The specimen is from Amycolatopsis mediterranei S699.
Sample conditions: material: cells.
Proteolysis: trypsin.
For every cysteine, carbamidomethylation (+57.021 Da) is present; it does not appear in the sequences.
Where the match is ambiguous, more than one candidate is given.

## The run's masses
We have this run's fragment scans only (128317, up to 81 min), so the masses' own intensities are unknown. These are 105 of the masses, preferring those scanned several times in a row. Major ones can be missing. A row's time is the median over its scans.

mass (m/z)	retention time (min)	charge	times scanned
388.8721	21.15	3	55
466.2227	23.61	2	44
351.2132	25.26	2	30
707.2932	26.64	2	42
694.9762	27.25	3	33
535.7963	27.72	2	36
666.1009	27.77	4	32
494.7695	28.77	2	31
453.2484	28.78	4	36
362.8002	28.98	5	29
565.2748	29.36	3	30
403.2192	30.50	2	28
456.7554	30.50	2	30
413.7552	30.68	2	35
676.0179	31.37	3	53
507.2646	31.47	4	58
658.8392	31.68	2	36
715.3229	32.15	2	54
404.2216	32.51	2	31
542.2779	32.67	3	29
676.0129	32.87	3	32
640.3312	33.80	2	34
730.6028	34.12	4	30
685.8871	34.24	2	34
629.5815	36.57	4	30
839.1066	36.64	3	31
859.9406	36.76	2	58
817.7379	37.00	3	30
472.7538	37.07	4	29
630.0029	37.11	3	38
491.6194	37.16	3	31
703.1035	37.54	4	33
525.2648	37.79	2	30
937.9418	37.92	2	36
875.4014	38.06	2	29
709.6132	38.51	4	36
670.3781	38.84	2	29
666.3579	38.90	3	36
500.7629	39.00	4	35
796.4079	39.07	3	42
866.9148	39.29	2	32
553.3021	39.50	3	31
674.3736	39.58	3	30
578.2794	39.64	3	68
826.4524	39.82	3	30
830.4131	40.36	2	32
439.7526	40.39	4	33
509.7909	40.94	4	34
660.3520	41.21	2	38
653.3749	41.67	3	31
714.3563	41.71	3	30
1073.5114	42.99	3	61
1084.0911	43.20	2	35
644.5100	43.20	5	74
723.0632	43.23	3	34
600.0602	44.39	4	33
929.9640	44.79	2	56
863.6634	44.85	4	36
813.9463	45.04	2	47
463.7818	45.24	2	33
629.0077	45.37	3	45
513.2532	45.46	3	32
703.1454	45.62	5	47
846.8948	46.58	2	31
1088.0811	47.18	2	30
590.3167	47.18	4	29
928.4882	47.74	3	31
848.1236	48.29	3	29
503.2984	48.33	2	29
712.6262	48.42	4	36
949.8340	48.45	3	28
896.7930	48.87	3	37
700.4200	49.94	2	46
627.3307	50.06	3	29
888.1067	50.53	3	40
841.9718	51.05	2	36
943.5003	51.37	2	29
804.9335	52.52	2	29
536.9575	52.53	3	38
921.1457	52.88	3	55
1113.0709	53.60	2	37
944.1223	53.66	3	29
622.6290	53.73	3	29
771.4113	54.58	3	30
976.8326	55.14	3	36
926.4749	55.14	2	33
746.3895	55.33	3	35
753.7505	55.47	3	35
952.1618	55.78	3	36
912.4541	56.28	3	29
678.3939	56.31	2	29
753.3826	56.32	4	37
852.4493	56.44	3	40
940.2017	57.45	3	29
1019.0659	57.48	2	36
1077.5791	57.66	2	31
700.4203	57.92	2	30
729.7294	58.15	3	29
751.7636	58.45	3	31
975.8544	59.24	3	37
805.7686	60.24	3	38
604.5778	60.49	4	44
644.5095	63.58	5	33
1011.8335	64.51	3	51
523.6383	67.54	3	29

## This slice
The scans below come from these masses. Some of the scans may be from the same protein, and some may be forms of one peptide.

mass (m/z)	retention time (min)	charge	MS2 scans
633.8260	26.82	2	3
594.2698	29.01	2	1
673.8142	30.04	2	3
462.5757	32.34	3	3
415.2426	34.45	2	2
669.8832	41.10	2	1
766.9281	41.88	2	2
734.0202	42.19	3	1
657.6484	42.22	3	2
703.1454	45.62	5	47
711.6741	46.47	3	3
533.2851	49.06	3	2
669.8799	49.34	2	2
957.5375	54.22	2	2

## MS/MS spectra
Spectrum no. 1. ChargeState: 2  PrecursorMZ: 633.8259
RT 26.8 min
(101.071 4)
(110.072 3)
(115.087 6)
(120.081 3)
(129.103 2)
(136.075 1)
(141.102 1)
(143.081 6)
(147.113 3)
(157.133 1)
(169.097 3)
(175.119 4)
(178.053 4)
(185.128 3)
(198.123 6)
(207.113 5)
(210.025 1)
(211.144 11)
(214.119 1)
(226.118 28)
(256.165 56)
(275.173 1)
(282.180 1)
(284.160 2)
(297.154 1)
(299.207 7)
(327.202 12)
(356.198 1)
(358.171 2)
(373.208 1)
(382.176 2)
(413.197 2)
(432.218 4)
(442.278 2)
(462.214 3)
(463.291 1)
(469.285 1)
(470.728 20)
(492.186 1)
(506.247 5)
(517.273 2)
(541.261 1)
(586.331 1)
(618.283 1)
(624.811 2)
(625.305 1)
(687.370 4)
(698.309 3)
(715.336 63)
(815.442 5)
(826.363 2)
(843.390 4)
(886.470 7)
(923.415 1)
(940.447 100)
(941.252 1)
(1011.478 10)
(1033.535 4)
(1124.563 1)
What it could be: {"AALAPQPGEQER": 0.99}
From: Nucleoside diphosphate kinase regulator (RAM_44965, A0A9R0UE20)
Ion assignments:
175.119 → y1
432.218 → y3
618.283 → y5
715.336 → y6
358.171 → y6^2
843.390 → y7
940.447 → y8
470.728 → y8^2
1011.478 → y9
506.247 → y9^2
1124.563 → y10
143.081 → b2
256.165 → b3
327.202 → b4
698.309 → y6-NH3
826.363 → y7-NH3
413.197 → y7-H2O^2
923.415 → y8-NH3
462.214 → y8-NH3^2
115.087 → a2
299.207 → a4
625.305 → p-NH3^2
141.102 → internal AP-CO
157.133 → internal AL-CO
169.097 → internal AP
185.128 → internal AL
198.123 → internal PQ-CO
226.118 → internal PQ
282.180 → internal LAP
297.154 → internal APQ
101.071 → Q immonium
Apparently also in the isolation window: AYFAQTGRPEK (2+), giving y1 147.113, y3 373.208, b3 382.176, y5 586.331, y8 886.470, y9 1033.535

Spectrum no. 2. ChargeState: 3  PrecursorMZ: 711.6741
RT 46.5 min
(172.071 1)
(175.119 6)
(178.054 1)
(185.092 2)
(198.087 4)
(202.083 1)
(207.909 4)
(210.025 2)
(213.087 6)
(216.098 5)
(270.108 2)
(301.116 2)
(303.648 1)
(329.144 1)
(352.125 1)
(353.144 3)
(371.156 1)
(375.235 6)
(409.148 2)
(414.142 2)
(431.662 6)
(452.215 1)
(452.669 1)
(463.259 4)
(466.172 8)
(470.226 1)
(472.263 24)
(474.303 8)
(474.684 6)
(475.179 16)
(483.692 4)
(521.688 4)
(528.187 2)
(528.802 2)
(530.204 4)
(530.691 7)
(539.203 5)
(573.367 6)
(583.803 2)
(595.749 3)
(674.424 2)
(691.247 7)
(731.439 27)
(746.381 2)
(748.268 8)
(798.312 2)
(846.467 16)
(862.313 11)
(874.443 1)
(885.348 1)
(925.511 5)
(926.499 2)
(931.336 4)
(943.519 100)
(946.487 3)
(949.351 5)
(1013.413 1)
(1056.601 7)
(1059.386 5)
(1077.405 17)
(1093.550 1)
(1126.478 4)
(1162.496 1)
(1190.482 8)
What it could be: {"M(+15.99)EHGGYGNSQLPDGTVVSLR": 0.99}
From: Nucleoside diphosphate kinase regulator (RAM_44965, A0A9R0UE20)
Ion assignments:
175.119 → y1
375.235 → y3
474.303 → y4
573.367 → y5
674.424 → y6
731.439 → y7
846.467 → y8
943.519 → y9
472.263 → y9^2
1056.601 → y10
528.802 → y10^2
414.142 → b3
528.187 → b5
691.247 → b6
748.268 → b7
862.313 → b8
431.662 → b8^2
949.351 → b9
475.179 → b9^2
1077.405 → b10
539.203 → b10^2
1190.482 → b11
595.749 → b11^2
925.511 → y9-H2O
926.499 → y9-NH3
463.259 → y9-H2O^2
213.087 → b2-CH4SO
798.312 → b8-CH4SO
885.348 → b9-CH4SO
931.336 → b9-H2O
466.172 → b9-H2O^2
1013.413 → b10-CH4SO
1059.386 → b10-H2O
530.204 → b10-H2O^2
530.691 → b10-NH3^2
1162.496 → a11
172.071 → internal GN
198.087 → internal SQ-H2O
202.083 → internal NS
216.098 → internal SQ
270.108 → internal PDG
371.156 → internal PDGT
470.226 → internal PDGTV

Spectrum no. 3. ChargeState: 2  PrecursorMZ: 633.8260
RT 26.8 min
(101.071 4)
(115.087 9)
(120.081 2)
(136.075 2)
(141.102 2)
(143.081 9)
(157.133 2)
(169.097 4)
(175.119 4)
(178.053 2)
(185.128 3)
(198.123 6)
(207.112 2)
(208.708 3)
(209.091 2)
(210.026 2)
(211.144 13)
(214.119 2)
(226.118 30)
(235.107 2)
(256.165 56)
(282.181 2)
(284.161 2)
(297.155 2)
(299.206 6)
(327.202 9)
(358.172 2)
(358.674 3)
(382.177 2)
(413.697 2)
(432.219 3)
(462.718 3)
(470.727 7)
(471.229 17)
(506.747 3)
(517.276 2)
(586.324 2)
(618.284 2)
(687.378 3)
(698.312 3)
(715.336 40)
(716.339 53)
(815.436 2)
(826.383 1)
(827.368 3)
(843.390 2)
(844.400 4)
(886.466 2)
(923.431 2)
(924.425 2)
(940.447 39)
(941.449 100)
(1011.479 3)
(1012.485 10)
The same precursor as scan 1 and at about the same time. Recurring here: that scan's y3, y5, y6, y6^2, y7, y8, y8^2 and y9.
What it could be: {"AALAPQPGEQER": 0.99}
From: Nucleoside diphosphate kinase regulator (RAM_44965, A0A9R0UE20)
Ion assignments:
175.119 → y1
432.219 → y3
618.284 → y5
715.336 → y6
358.172 → y6^2
843.390 → y7
940.447 → y8
470.727 → y8^2
1011.479 → y9
143.081 → b2
256.165 → b3
327.202 → b4
698.312 → y6-NH3
115.087 → a2
299.206 → a4
282.181 → internal LAP
297.155 → internal APQ
101.071 → Q immonium

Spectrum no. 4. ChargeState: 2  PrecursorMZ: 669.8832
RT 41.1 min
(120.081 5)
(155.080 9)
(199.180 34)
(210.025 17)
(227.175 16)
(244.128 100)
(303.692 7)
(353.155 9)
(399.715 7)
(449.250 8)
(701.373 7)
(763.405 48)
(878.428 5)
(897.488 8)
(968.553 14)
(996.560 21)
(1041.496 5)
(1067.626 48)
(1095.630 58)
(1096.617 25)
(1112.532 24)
What it could be: {"TFRPAGAPVVVPGA": 0.90}
From: carbonic anhydrase (RAM_11285, A0A9R0NUD6)
Ion assignments:
244.128 → y3
701.373 → b7
399.715 → b8^2
897.488 → b9
449.250 → b9^2
996.560 → b10
1095.630 → b11
1067.626 → a11
155.080 → internal PG
120.081 → F immonium
Apparently also in the isolation window: LIAYDPYVSAAR (2+), giving b2 227.175, y7 763.405, y8 878.428, y9 1041.496, y10 1112.532

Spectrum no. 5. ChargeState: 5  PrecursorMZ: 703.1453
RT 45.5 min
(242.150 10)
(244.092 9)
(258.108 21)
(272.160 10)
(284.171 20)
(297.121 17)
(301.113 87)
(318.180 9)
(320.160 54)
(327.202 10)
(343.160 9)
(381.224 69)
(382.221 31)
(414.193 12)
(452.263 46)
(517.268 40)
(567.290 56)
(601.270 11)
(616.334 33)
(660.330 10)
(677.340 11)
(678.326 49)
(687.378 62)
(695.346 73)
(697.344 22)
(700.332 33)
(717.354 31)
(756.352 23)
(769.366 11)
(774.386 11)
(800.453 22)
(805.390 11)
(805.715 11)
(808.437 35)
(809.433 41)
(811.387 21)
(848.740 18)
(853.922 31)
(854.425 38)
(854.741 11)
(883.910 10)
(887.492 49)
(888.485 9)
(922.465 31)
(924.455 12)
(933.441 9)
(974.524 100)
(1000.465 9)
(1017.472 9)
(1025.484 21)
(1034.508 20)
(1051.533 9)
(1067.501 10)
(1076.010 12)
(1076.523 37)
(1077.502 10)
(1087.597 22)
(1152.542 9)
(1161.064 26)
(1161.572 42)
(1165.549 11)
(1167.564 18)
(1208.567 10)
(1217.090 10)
What it could be: unidentified

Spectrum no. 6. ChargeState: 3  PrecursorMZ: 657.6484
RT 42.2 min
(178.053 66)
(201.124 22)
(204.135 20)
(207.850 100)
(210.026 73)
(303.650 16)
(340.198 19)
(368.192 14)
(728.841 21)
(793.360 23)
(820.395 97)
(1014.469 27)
What it could be: {"AGGTVEVDEVGHPWFGEGK": 0.90}
From: carbonic anhydrase (RAM_11285, A0A9R0NUD6)
Ion assignments:
204.135 → y2
820.395 → y7
728.841 → y13^2
793.360 → y14^2
1014.469 → b11
368.192 → b5-H2O
201.124 → internal TV

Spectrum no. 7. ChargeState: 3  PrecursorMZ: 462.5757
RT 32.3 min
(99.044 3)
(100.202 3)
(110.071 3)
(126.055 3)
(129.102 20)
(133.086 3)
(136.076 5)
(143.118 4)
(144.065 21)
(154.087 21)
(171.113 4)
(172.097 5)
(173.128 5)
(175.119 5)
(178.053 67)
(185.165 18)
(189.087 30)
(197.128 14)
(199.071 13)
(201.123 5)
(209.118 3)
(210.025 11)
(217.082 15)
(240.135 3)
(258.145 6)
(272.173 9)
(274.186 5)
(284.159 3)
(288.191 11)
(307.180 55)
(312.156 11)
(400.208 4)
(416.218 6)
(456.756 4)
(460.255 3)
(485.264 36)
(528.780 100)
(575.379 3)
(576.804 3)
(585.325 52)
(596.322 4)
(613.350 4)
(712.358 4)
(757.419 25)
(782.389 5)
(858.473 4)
What it could be: {"DTLSGLADGQRPR": 0.99}
From: carbonic anhydrase (RAM_11285, A0A9R0NUD6)
Ion assignments:
175.119 → y1
272.173 → y2
613.350 → y5
307.180 → y5^2
400.208 → y7^2
456.756 → y8^2
485.264 → y9^2
528.780 → y10^2
585.325 → y11^2
217.082 → b2
596.322 → y5-NH3
782.389 → y7-NH3
576.804 → y11-NH3^2
199.071 → b2-H2O
312.156 → b3-H2O
189.087 → a2
143.118 → internal GL-CO
171.113 → internal GL
173.128 → internal LS-CO
201.123 → internal LS
240.135 → internal LSG-H2O
258.145 → internal LSG

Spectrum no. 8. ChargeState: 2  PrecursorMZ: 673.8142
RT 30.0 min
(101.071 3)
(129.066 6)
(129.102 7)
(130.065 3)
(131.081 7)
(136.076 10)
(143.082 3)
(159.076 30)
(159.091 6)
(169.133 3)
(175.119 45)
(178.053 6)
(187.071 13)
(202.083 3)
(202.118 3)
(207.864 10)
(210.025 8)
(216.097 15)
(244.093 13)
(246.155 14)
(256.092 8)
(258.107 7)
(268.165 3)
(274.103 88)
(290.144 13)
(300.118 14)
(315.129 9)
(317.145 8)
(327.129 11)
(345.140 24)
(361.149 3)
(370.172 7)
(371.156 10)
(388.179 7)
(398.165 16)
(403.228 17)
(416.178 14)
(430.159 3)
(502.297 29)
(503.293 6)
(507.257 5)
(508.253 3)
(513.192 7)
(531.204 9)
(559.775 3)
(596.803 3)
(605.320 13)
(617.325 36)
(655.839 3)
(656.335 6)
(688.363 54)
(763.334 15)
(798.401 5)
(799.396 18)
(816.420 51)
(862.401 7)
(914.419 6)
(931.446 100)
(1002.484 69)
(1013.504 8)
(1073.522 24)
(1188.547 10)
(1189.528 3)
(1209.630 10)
What it could be: {"TGDAADQADVIDR": 0.99}
From: Nucleoside diphosphate kinase regulator (RAM_44965, A0A9R0UE20)
Ion assignments:
175.119 → y1
290.144 → y2
403.228 → y3
502.297 → y4
617.325 → y5
688.363 → y6
816.420 → y7
931.446 → y8
1002.484 → y9
1073.522 → y10
1188.547 → y11
159.076 → b2
274.103 → b3
345.140 → b4
416.178 → b5
531.204 → b6
799.396 → y7-NH3
914.419 → y8-NH3
256.092 → b3-H2O
327.129 → b4-H2O
398.165 → b5-H2O
513.192 → b6-H2O
131.081 → a2
317.145 → a4
143.082 → internal AA
187.071 → internal DA
216.097 → internal DQ-CO
244.093 → internal DQ
258.107 → internal DAA
315.129 → internal ADQ
430.159 → internal DQAD
101.071 → Q immonium

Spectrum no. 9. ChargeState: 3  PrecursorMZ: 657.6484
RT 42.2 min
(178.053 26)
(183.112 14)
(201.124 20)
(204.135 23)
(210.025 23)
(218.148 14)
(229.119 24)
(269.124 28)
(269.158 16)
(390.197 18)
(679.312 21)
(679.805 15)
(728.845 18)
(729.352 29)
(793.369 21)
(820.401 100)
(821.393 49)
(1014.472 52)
The same precursor as scan 6 and at about the same time. The peaks in common include scan 6's b11, y2, y7, y13^2 and y14^2.
What it could be: {"AGGTVEVDEVGHPWFGEGK": 0.90}
From: carbonic anhydrase (RAM_11285, A0A9R0NUD6)
Ion assignments:
204.135 → y2
390.197 → y4
820.401 → y7
679.312 → y12^2
728.845 → y13^2
793.369 → y14^2
729.352 → b8
1014.472 → b11
269.124 → b4-H2O
183.112 → internal TV-H2O
201.124 → internal TV
229.119 → internal VE

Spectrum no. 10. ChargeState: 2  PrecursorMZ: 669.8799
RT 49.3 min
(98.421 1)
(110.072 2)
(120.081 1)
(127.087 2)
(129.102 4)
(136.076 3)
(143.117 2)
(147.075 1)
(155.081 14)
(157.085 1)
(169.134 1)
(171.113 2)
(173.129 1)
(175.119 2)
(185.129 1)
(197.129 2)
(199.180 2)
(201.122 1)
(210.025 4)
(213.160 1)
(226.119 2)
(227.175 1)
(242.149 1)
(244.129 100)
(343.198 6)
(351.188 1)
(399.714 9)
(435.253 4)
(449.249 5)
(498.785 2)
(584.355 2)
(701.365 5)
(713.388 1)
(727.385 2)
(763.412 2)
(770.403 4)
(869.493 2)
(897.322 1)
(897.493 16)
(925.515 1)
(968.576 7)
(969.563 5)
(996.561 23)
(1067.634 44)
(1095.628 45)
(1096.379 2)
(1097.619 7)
Same precursor as scan 4, but 8 min later. Recurring here: that scan's b7, b8^2, b9, b9^2, b10, b11 and y3.
What it could be: {"TFRPAGAPVVVPGA": 0.90}
From: carbonic anhydrase (RAM_11285, A0A9R0NUD6)
Ion assignments:
147.075 → y2
244.129 → y3
343.198 → y4
701.365 → b7
351.188 → b7^2
399.714 → b8^2
897.493 → b9
449.249 → b9^2
996.561 → b10
498.785 → b10^2
1095.628 → b11
226.119 → y3-H2O
869.493 → a9
1067.634 → a11
127.087 → internal PG-CO
155.081 → internal PG
169.134 → internal PV-CO
197.129 → internal PV
120.081 → F immonium

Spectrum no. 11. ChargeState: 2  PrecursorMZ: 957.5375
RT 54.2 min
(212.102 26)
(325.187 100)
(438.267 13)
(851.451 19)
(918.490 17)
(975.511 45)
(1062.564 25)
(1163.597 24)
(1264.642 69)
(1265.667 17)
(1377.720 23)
What it could be: {"IVPNLITTSGPGDLFTIR": 0.90}
From: carbonic anhydrase (RAM_11285, A0A9R0NUD6)
Ion assignments:
918.490 → y8
975.511 → y9
1062.564 → y10
1163.597 → y11
1264.642 → y12
1377.720 → y13
851.451 → y16^2
1265.667 → b13
212.102 → internal PN
438.267 → internal PNLI

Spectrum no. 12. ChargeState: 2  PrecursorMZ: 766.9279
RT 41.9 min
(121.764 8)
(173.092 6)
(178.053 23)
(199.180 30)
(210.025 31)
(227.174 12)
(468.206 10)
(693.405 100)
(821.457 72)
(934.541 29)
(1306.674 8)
What it could be: {"LIEDQLGAPPGPGLR": 0.90}
From: SARP family transcriptional regulator fused with ATPase domain (RAM_41715, A0A9R0P5Z4)
Ion assignments:
693.405 → y7
821.457 → y9
934.541 → y10
1306.674 → y13
227.174 → b2
199.180 → a2

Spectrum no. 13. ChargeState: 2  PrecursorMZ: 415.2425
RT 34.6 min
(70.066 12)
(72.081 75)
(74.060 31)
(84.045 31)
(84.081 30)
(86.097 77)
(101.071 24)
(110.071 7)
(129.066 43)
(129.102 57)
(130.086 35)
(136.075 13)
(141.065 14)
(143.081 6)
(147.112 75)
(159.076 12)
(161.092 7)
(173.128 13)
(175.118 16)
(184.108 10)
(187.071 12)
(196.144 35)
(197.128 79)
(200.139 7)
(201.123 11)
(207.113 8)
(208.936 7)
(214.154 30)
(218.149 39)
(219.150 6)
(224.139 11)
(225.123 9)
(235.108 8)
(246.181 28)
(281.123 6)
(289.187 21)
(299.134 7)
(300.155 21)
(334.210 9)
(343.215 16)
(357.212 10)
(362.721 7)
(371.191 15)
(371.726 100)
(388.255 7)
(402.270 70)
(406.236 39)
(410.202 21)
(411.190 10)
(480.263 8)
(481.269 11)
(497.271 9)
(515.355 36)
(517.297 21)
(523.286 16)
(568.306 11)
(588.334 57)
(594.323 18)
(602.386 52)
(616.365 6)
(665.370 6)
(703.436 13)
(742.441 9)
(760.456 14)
What it could be: {"QIADLAAK": 0.99}
From: Nucleoside diphosphate kinase regulator (RAM_44965, A0A9R0UE20)
Ion assignments:
147.112 → y1
218.149 → y2
289.187 → y3
402.270 → y4
517.297 → y5
588.334 → y6
129.102 → y1-H2O
130.086 → y1-NH3
200.139 → y2-H2O
201.123 → y2-NH3
224.139 → b2-H2O
225.123 → b2-NH3
410.202 → b4-H2O
411.190 → b4-NH3
523.286 → b5-H2O
594.323 → b6-H2O
101.071 → a1
214.154 → a2
406.236 → p-H2O^2
300.155 → internal IAD
371.191 → internal ADLA
84.045 → Q-NH3 immonium
84.081 → K-NH3 immonium
86.097 → L/I immonium

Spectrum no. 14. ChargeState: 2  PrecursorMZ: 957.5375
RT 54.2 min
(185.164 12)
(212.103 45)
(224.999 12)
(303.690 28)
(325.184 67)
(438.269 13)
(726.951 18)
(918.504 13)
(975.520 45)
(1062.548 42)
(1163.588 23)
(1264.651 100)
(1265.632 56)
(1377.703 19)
The same precursor as scan 11 and at about the same time. The peaks in common include scan 11's y8, y9, y10, y11, y12 and y13.
What it could be: {"IVPNLITTSGPGDLFTIR": 0.90}
From: carbonic anhydrase (RAM_11285, A0A9R0NUD6)
Ion assignments:
918.504 → y8
975.520 → y9
1062.548 → y10
1163.588 → y11
1264.651 → y12
1377.703 → y13
185.164 → a2
212.103 → internal PN
325.184 → internal PNL
438.269 → internal PNLI

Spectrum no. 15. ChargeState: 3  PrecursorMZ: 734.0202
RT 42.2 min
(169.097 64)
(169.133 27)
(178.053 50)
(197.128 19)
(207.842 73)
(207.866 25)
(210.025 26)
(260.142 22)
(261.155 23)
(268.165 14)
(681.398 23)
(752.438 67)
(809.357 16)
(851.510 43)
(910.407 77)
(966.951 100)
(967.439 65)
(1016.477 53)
What it could be: unassigned

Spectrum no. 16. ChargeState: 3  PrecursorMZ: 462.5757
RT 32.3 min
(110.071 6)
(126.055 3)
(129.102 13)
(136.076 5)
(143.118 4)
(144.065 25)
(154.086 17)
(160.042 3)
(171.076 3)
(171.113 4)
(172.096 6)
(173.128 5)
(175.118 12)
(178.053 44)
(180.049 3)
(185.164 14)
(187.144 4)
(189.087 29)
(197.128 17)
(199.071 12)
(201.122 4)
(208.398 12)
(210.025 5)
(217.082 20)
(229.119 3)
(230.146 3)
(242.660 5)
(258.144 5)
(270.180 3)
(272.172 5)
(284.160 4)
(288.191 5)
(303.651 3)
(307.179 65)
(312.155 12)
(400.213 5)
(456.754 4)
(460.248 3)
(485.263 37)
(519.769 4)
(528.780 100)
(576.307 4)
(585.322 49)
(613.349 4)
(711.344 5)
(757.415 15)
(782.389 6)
The same precursor as scan 7 and at about the same time. Shared peaks include that scan's y2, y5, y5^2, y7^2, y8^2, y9^2, y10^2 and y11^2.
What it could be: {"DTLSGLADGQRPR": 0.99}
From: carbonic anhydrase (RAM_11285, A0A9R0NUD6)
Ion assignments:
175.118 → y1
272.172 → y2
613.349 → y5
307.179 → y5^2
400.213 → y7^2
456.754 → y8^2
485.263 → y9^2
528.780 → y10^2
585.322 → y11^2
217.082 → b2
711.344 → y6-NH3
782.389 → y7-NH3
519.769 → y10-H2O^2
199.071 → b2-H2O
312.155 → b3-H2O
189.087 → a2
143.118 → internal GL-CO
171.113 → internal GL
173.128 → internal LS-CO
201.122 → internal LS
258.144 → internal LSG

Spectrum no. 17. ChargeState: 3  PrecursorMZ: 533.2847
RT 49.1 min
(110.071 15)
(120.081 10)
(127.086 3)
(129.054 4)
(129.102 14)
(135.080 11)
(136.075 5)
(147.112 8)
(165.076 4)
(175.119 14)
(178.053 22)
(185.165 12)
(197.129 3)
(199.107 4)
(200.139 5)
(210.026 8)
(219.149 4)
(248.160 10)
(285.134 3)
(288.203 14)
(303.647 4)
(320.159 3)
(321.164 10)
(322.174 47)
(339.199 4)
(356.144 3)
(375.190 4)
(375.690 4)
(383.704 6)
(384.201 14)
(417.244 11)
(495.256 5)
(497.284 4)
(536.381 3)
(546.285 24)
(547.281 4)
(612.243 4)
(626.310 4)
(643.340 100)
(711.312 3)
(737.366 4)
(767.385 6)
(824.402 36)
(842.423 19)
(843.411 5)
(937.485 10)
What it could be: unassigned

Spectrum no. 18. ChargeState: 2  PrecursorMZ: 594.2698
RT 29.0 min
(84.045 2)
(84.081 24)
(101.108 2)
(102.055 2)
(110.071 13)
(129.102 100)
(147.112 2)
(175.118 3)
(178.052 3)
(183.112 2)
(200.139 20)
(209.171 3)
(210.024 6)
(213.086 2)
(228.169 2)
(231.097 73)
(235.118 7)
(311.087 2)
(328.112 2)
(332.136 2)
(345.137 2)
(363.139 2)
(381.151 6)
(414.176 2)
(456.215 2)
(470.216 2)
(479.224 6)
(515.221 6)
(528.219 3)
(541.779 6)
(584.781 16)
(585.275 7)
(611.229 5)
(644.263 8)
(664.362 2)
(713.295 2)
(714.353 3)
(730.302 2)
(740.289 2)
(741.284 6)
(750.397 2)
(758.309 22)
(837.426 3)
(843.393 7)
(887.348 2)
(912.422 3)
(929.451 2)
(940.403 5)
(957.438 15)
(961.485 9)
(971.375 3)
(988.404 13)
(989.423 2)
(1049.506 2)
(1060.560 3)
What it could be: unidentified

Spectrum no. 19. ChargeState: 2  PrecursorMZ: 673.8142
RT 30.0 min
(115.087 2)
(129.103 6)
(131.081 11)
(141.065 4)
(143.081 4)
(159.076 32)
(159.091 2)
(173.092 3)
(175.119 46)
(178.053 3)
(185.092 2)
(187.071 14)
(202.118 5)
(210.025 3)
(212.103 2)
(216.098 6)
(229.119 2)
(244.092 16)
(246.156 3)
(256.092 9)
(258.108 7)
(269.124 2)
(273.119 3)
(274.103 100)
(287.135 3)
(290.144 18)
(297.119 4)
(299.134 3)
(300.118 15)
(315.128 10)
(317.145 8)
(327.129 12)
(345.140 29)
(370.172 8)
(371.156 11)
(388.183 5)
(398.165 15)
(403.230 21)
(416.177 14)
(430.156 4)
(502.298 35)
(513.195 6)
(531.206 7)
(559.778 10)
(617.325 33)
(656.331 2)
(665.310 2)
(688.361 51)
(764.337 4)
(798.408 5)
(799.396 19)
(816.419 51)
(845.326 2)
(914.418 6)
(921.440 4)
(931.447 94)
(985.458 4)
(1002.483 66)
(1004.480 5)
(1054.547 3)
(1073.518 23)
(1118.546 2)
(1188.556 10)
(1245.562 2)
Same precursor as scan 8 and at about the same time. Shared peaks include that scan's y4, y5, y6, y7, y8, y9, y10 and y11.
What it could be: {"TGDAADQADVIDR": 0.99}
From: Nucleoside diphosphate kinase regulator (RAM_44965, A0A9R0UE20)
Ion assignments:
175.119 → y1
290.144 → y2
403.230 → y3
502.298 → y4
617.325 → y5
688.361 → y6
816.419 → y7
931.447 → y8
1002.483 → y9
1073.518 → y10
1188.556 → y11
1245.562 → y12
159.076 → b2
274.103 → b3
345.140 → b4
416.177 → b5
531.206 → b6
845.326 → b9
273.119 → y2-NH3
798.408 → y7-H2O
799.396 → y7-NH3
914.418 → y8-NH3
985.458 → y9-NH3
141.065 → b2-H2O
256.092 → b3-H2O
327.129 → b4-H2O
398.165 → b5-H2O
513.195 → b6-H2O
131.081 → a2
317.145 → a4
388.183 → a5
115.087 → internal AA-CO
143.081 → internal AA
187.071 → internal DA
216.098 → internal DQ-CO
229.119 → internal ID
244.092 → internal DQ
258.108 → internal DAA
315.128 → internal ADQ
430.156 → internal DQAD

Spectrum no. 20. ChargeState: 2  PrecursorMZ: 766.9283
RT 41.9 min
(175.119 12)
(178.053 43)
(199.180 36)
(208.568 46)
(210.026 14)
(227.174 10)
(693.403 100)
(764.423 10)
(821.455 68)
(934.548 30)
The same precursor as scan 12 and at about the same time. Shared peaks include scan 12's b2, y7, y9 and y10.
What it could be: {"LIEDQLGAPPGPGLR": 0.90}
From: SARP family transcriptional regulator fused with ATPase domain (RAM_41715, A0A9R0P5Z4)
Ion assignments:
175.119 → y1
693.403 → y7
821.455 → y9
934.548 → y10
227.174 → b2
199.180 → a2

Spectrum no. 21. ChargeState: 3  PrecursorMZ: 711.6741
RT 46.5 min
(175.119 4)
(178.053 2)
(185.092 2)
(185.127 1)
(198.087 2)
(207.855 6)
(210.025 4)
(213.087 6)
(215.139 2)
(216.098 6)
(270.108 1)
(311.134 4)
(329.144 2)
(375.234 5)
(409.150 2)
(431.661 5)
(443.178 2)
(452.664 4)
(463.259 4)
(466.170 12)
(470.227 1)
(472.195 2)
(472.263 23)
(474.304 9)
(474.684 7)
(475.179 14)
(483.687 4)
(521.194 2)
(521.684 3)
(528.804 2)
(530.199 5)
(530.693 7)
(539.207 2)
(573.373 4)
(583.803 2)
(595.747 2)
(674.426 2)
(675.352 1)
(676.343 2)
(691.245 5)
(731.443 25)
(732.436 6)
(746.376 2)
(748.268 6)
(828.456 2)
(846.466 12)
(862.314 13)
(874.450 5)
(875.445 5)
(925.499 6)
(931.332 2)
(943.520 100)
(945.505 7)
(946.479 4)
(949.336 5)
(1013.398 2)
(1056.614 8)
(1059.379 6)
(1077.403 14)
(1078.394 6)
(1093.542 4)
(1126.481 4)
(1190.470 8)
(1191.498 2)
Same precursor as scan 2 and at about the same time. The peaks in common include that scan's y5, y6, y7, y8, y9, y9^2, y10 and y10^2.
What it could be: {"M(+15.99)EHGGYGNSQLPDGTVVSLR": 0.99}
From: Nucleoside diphosphate kinase regulator (RAM_44965, A0A9R0UE20)
Ion assignments:
175.119 → y1
375.234 → y3
474.304 → y4
573.373 → y5
674.426 → y6
731.443 → y7
846.466 → y8
943.520 → y9
472.263 → y9^2
1056.614 → y10
528.804 → y10^2
691.245 → b6
748.268 → b7
862.314 → b8
431.661 → b8^2
949.336 → b9
475.179 → b9^2
1077.403 → b10
539.207 → b10^2
1190.470 → b11
595.747 → b11^2
828.456 → y8-H2O
925.499 → y9-H2O
463.259 → y9-H2O^2
213.087 → b2-CH4SO
931.332 → b9-H2O
466.170 → b9-H2O^2
1059.379 → b10-H2O
530.199 → b10-H2O^2
530.693 → b10-NH3^2
198.087 → internal SQ-H2O
216.098 → internal SQ
270.108 → internal PDG
470.227 → internal PDGTV

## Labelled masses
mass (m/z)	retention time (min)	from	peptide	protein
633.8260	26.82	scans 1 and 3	AALAPQPGEQER	Nucleoside diphosphate kinase regulator (A0A9R0UE20)
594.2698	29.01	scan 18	unassigned	-
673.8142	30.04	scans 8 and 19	TGDAADQADVIDR	Nucleoside diphosphate kinase regulator (A0A9R0UE20)
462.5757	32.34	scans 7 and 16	DTLSGLADGQRPR	carbonic anhydrase (A0A9R0NUD6)
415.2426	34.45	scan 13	QIADLAAK	Nucleoside diphosphate kinase regulator (A0A9R0UE20)
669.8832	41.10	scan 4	TFRPAGAPVVVPGA	carbonic anhydrase (A0A9R0NUD6)
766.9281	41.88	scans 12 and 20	LIEDQLGAPPGPGLR	SARP family transcriptional regulator fused with ATPase domain (A0A9R0P5Z4)
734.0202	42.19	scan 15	unassigned	-
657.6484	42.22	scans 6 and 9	AGGTVEVDEVGHPWFGEGK	carbonic anhydrase (A0A9R0NUD6)
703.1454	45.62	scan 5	unassigned	-
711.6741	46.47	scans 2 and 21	M(+15.99)EHGGYGNSQLPDGTVVSLR	Nucleoside diphosphate kinase regulator (A0A9R0UE20)
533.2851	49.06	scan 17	unassigned	-
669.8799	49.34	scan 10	TFRPAGAPVVVPGA	carbonic anhydrase (A0A9R0NUD6)
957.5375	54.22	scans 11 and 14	IVPNLITTSGPGDLFTIR	carbonic anhydrase (A0A9R0NUD6)

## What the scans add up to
- Scans 1, 2, 3, 8, 13, 19 and 21: 4 peptides of Nucleoside diphosphate kinase regulator (RAM_44965, A0A9R0UE20). These scans cover residues 29-53 and 63-90 of its 151 residues.
- Scans 4, 6, 7, 9, 10, 11, 14 and 16: 4 peptides of carbonic anhydrase (RAM_11285, A0A9R0NUD6). These scans cover residues 466-484, 539-551, 562-579 and 714-727 of its 727 residues.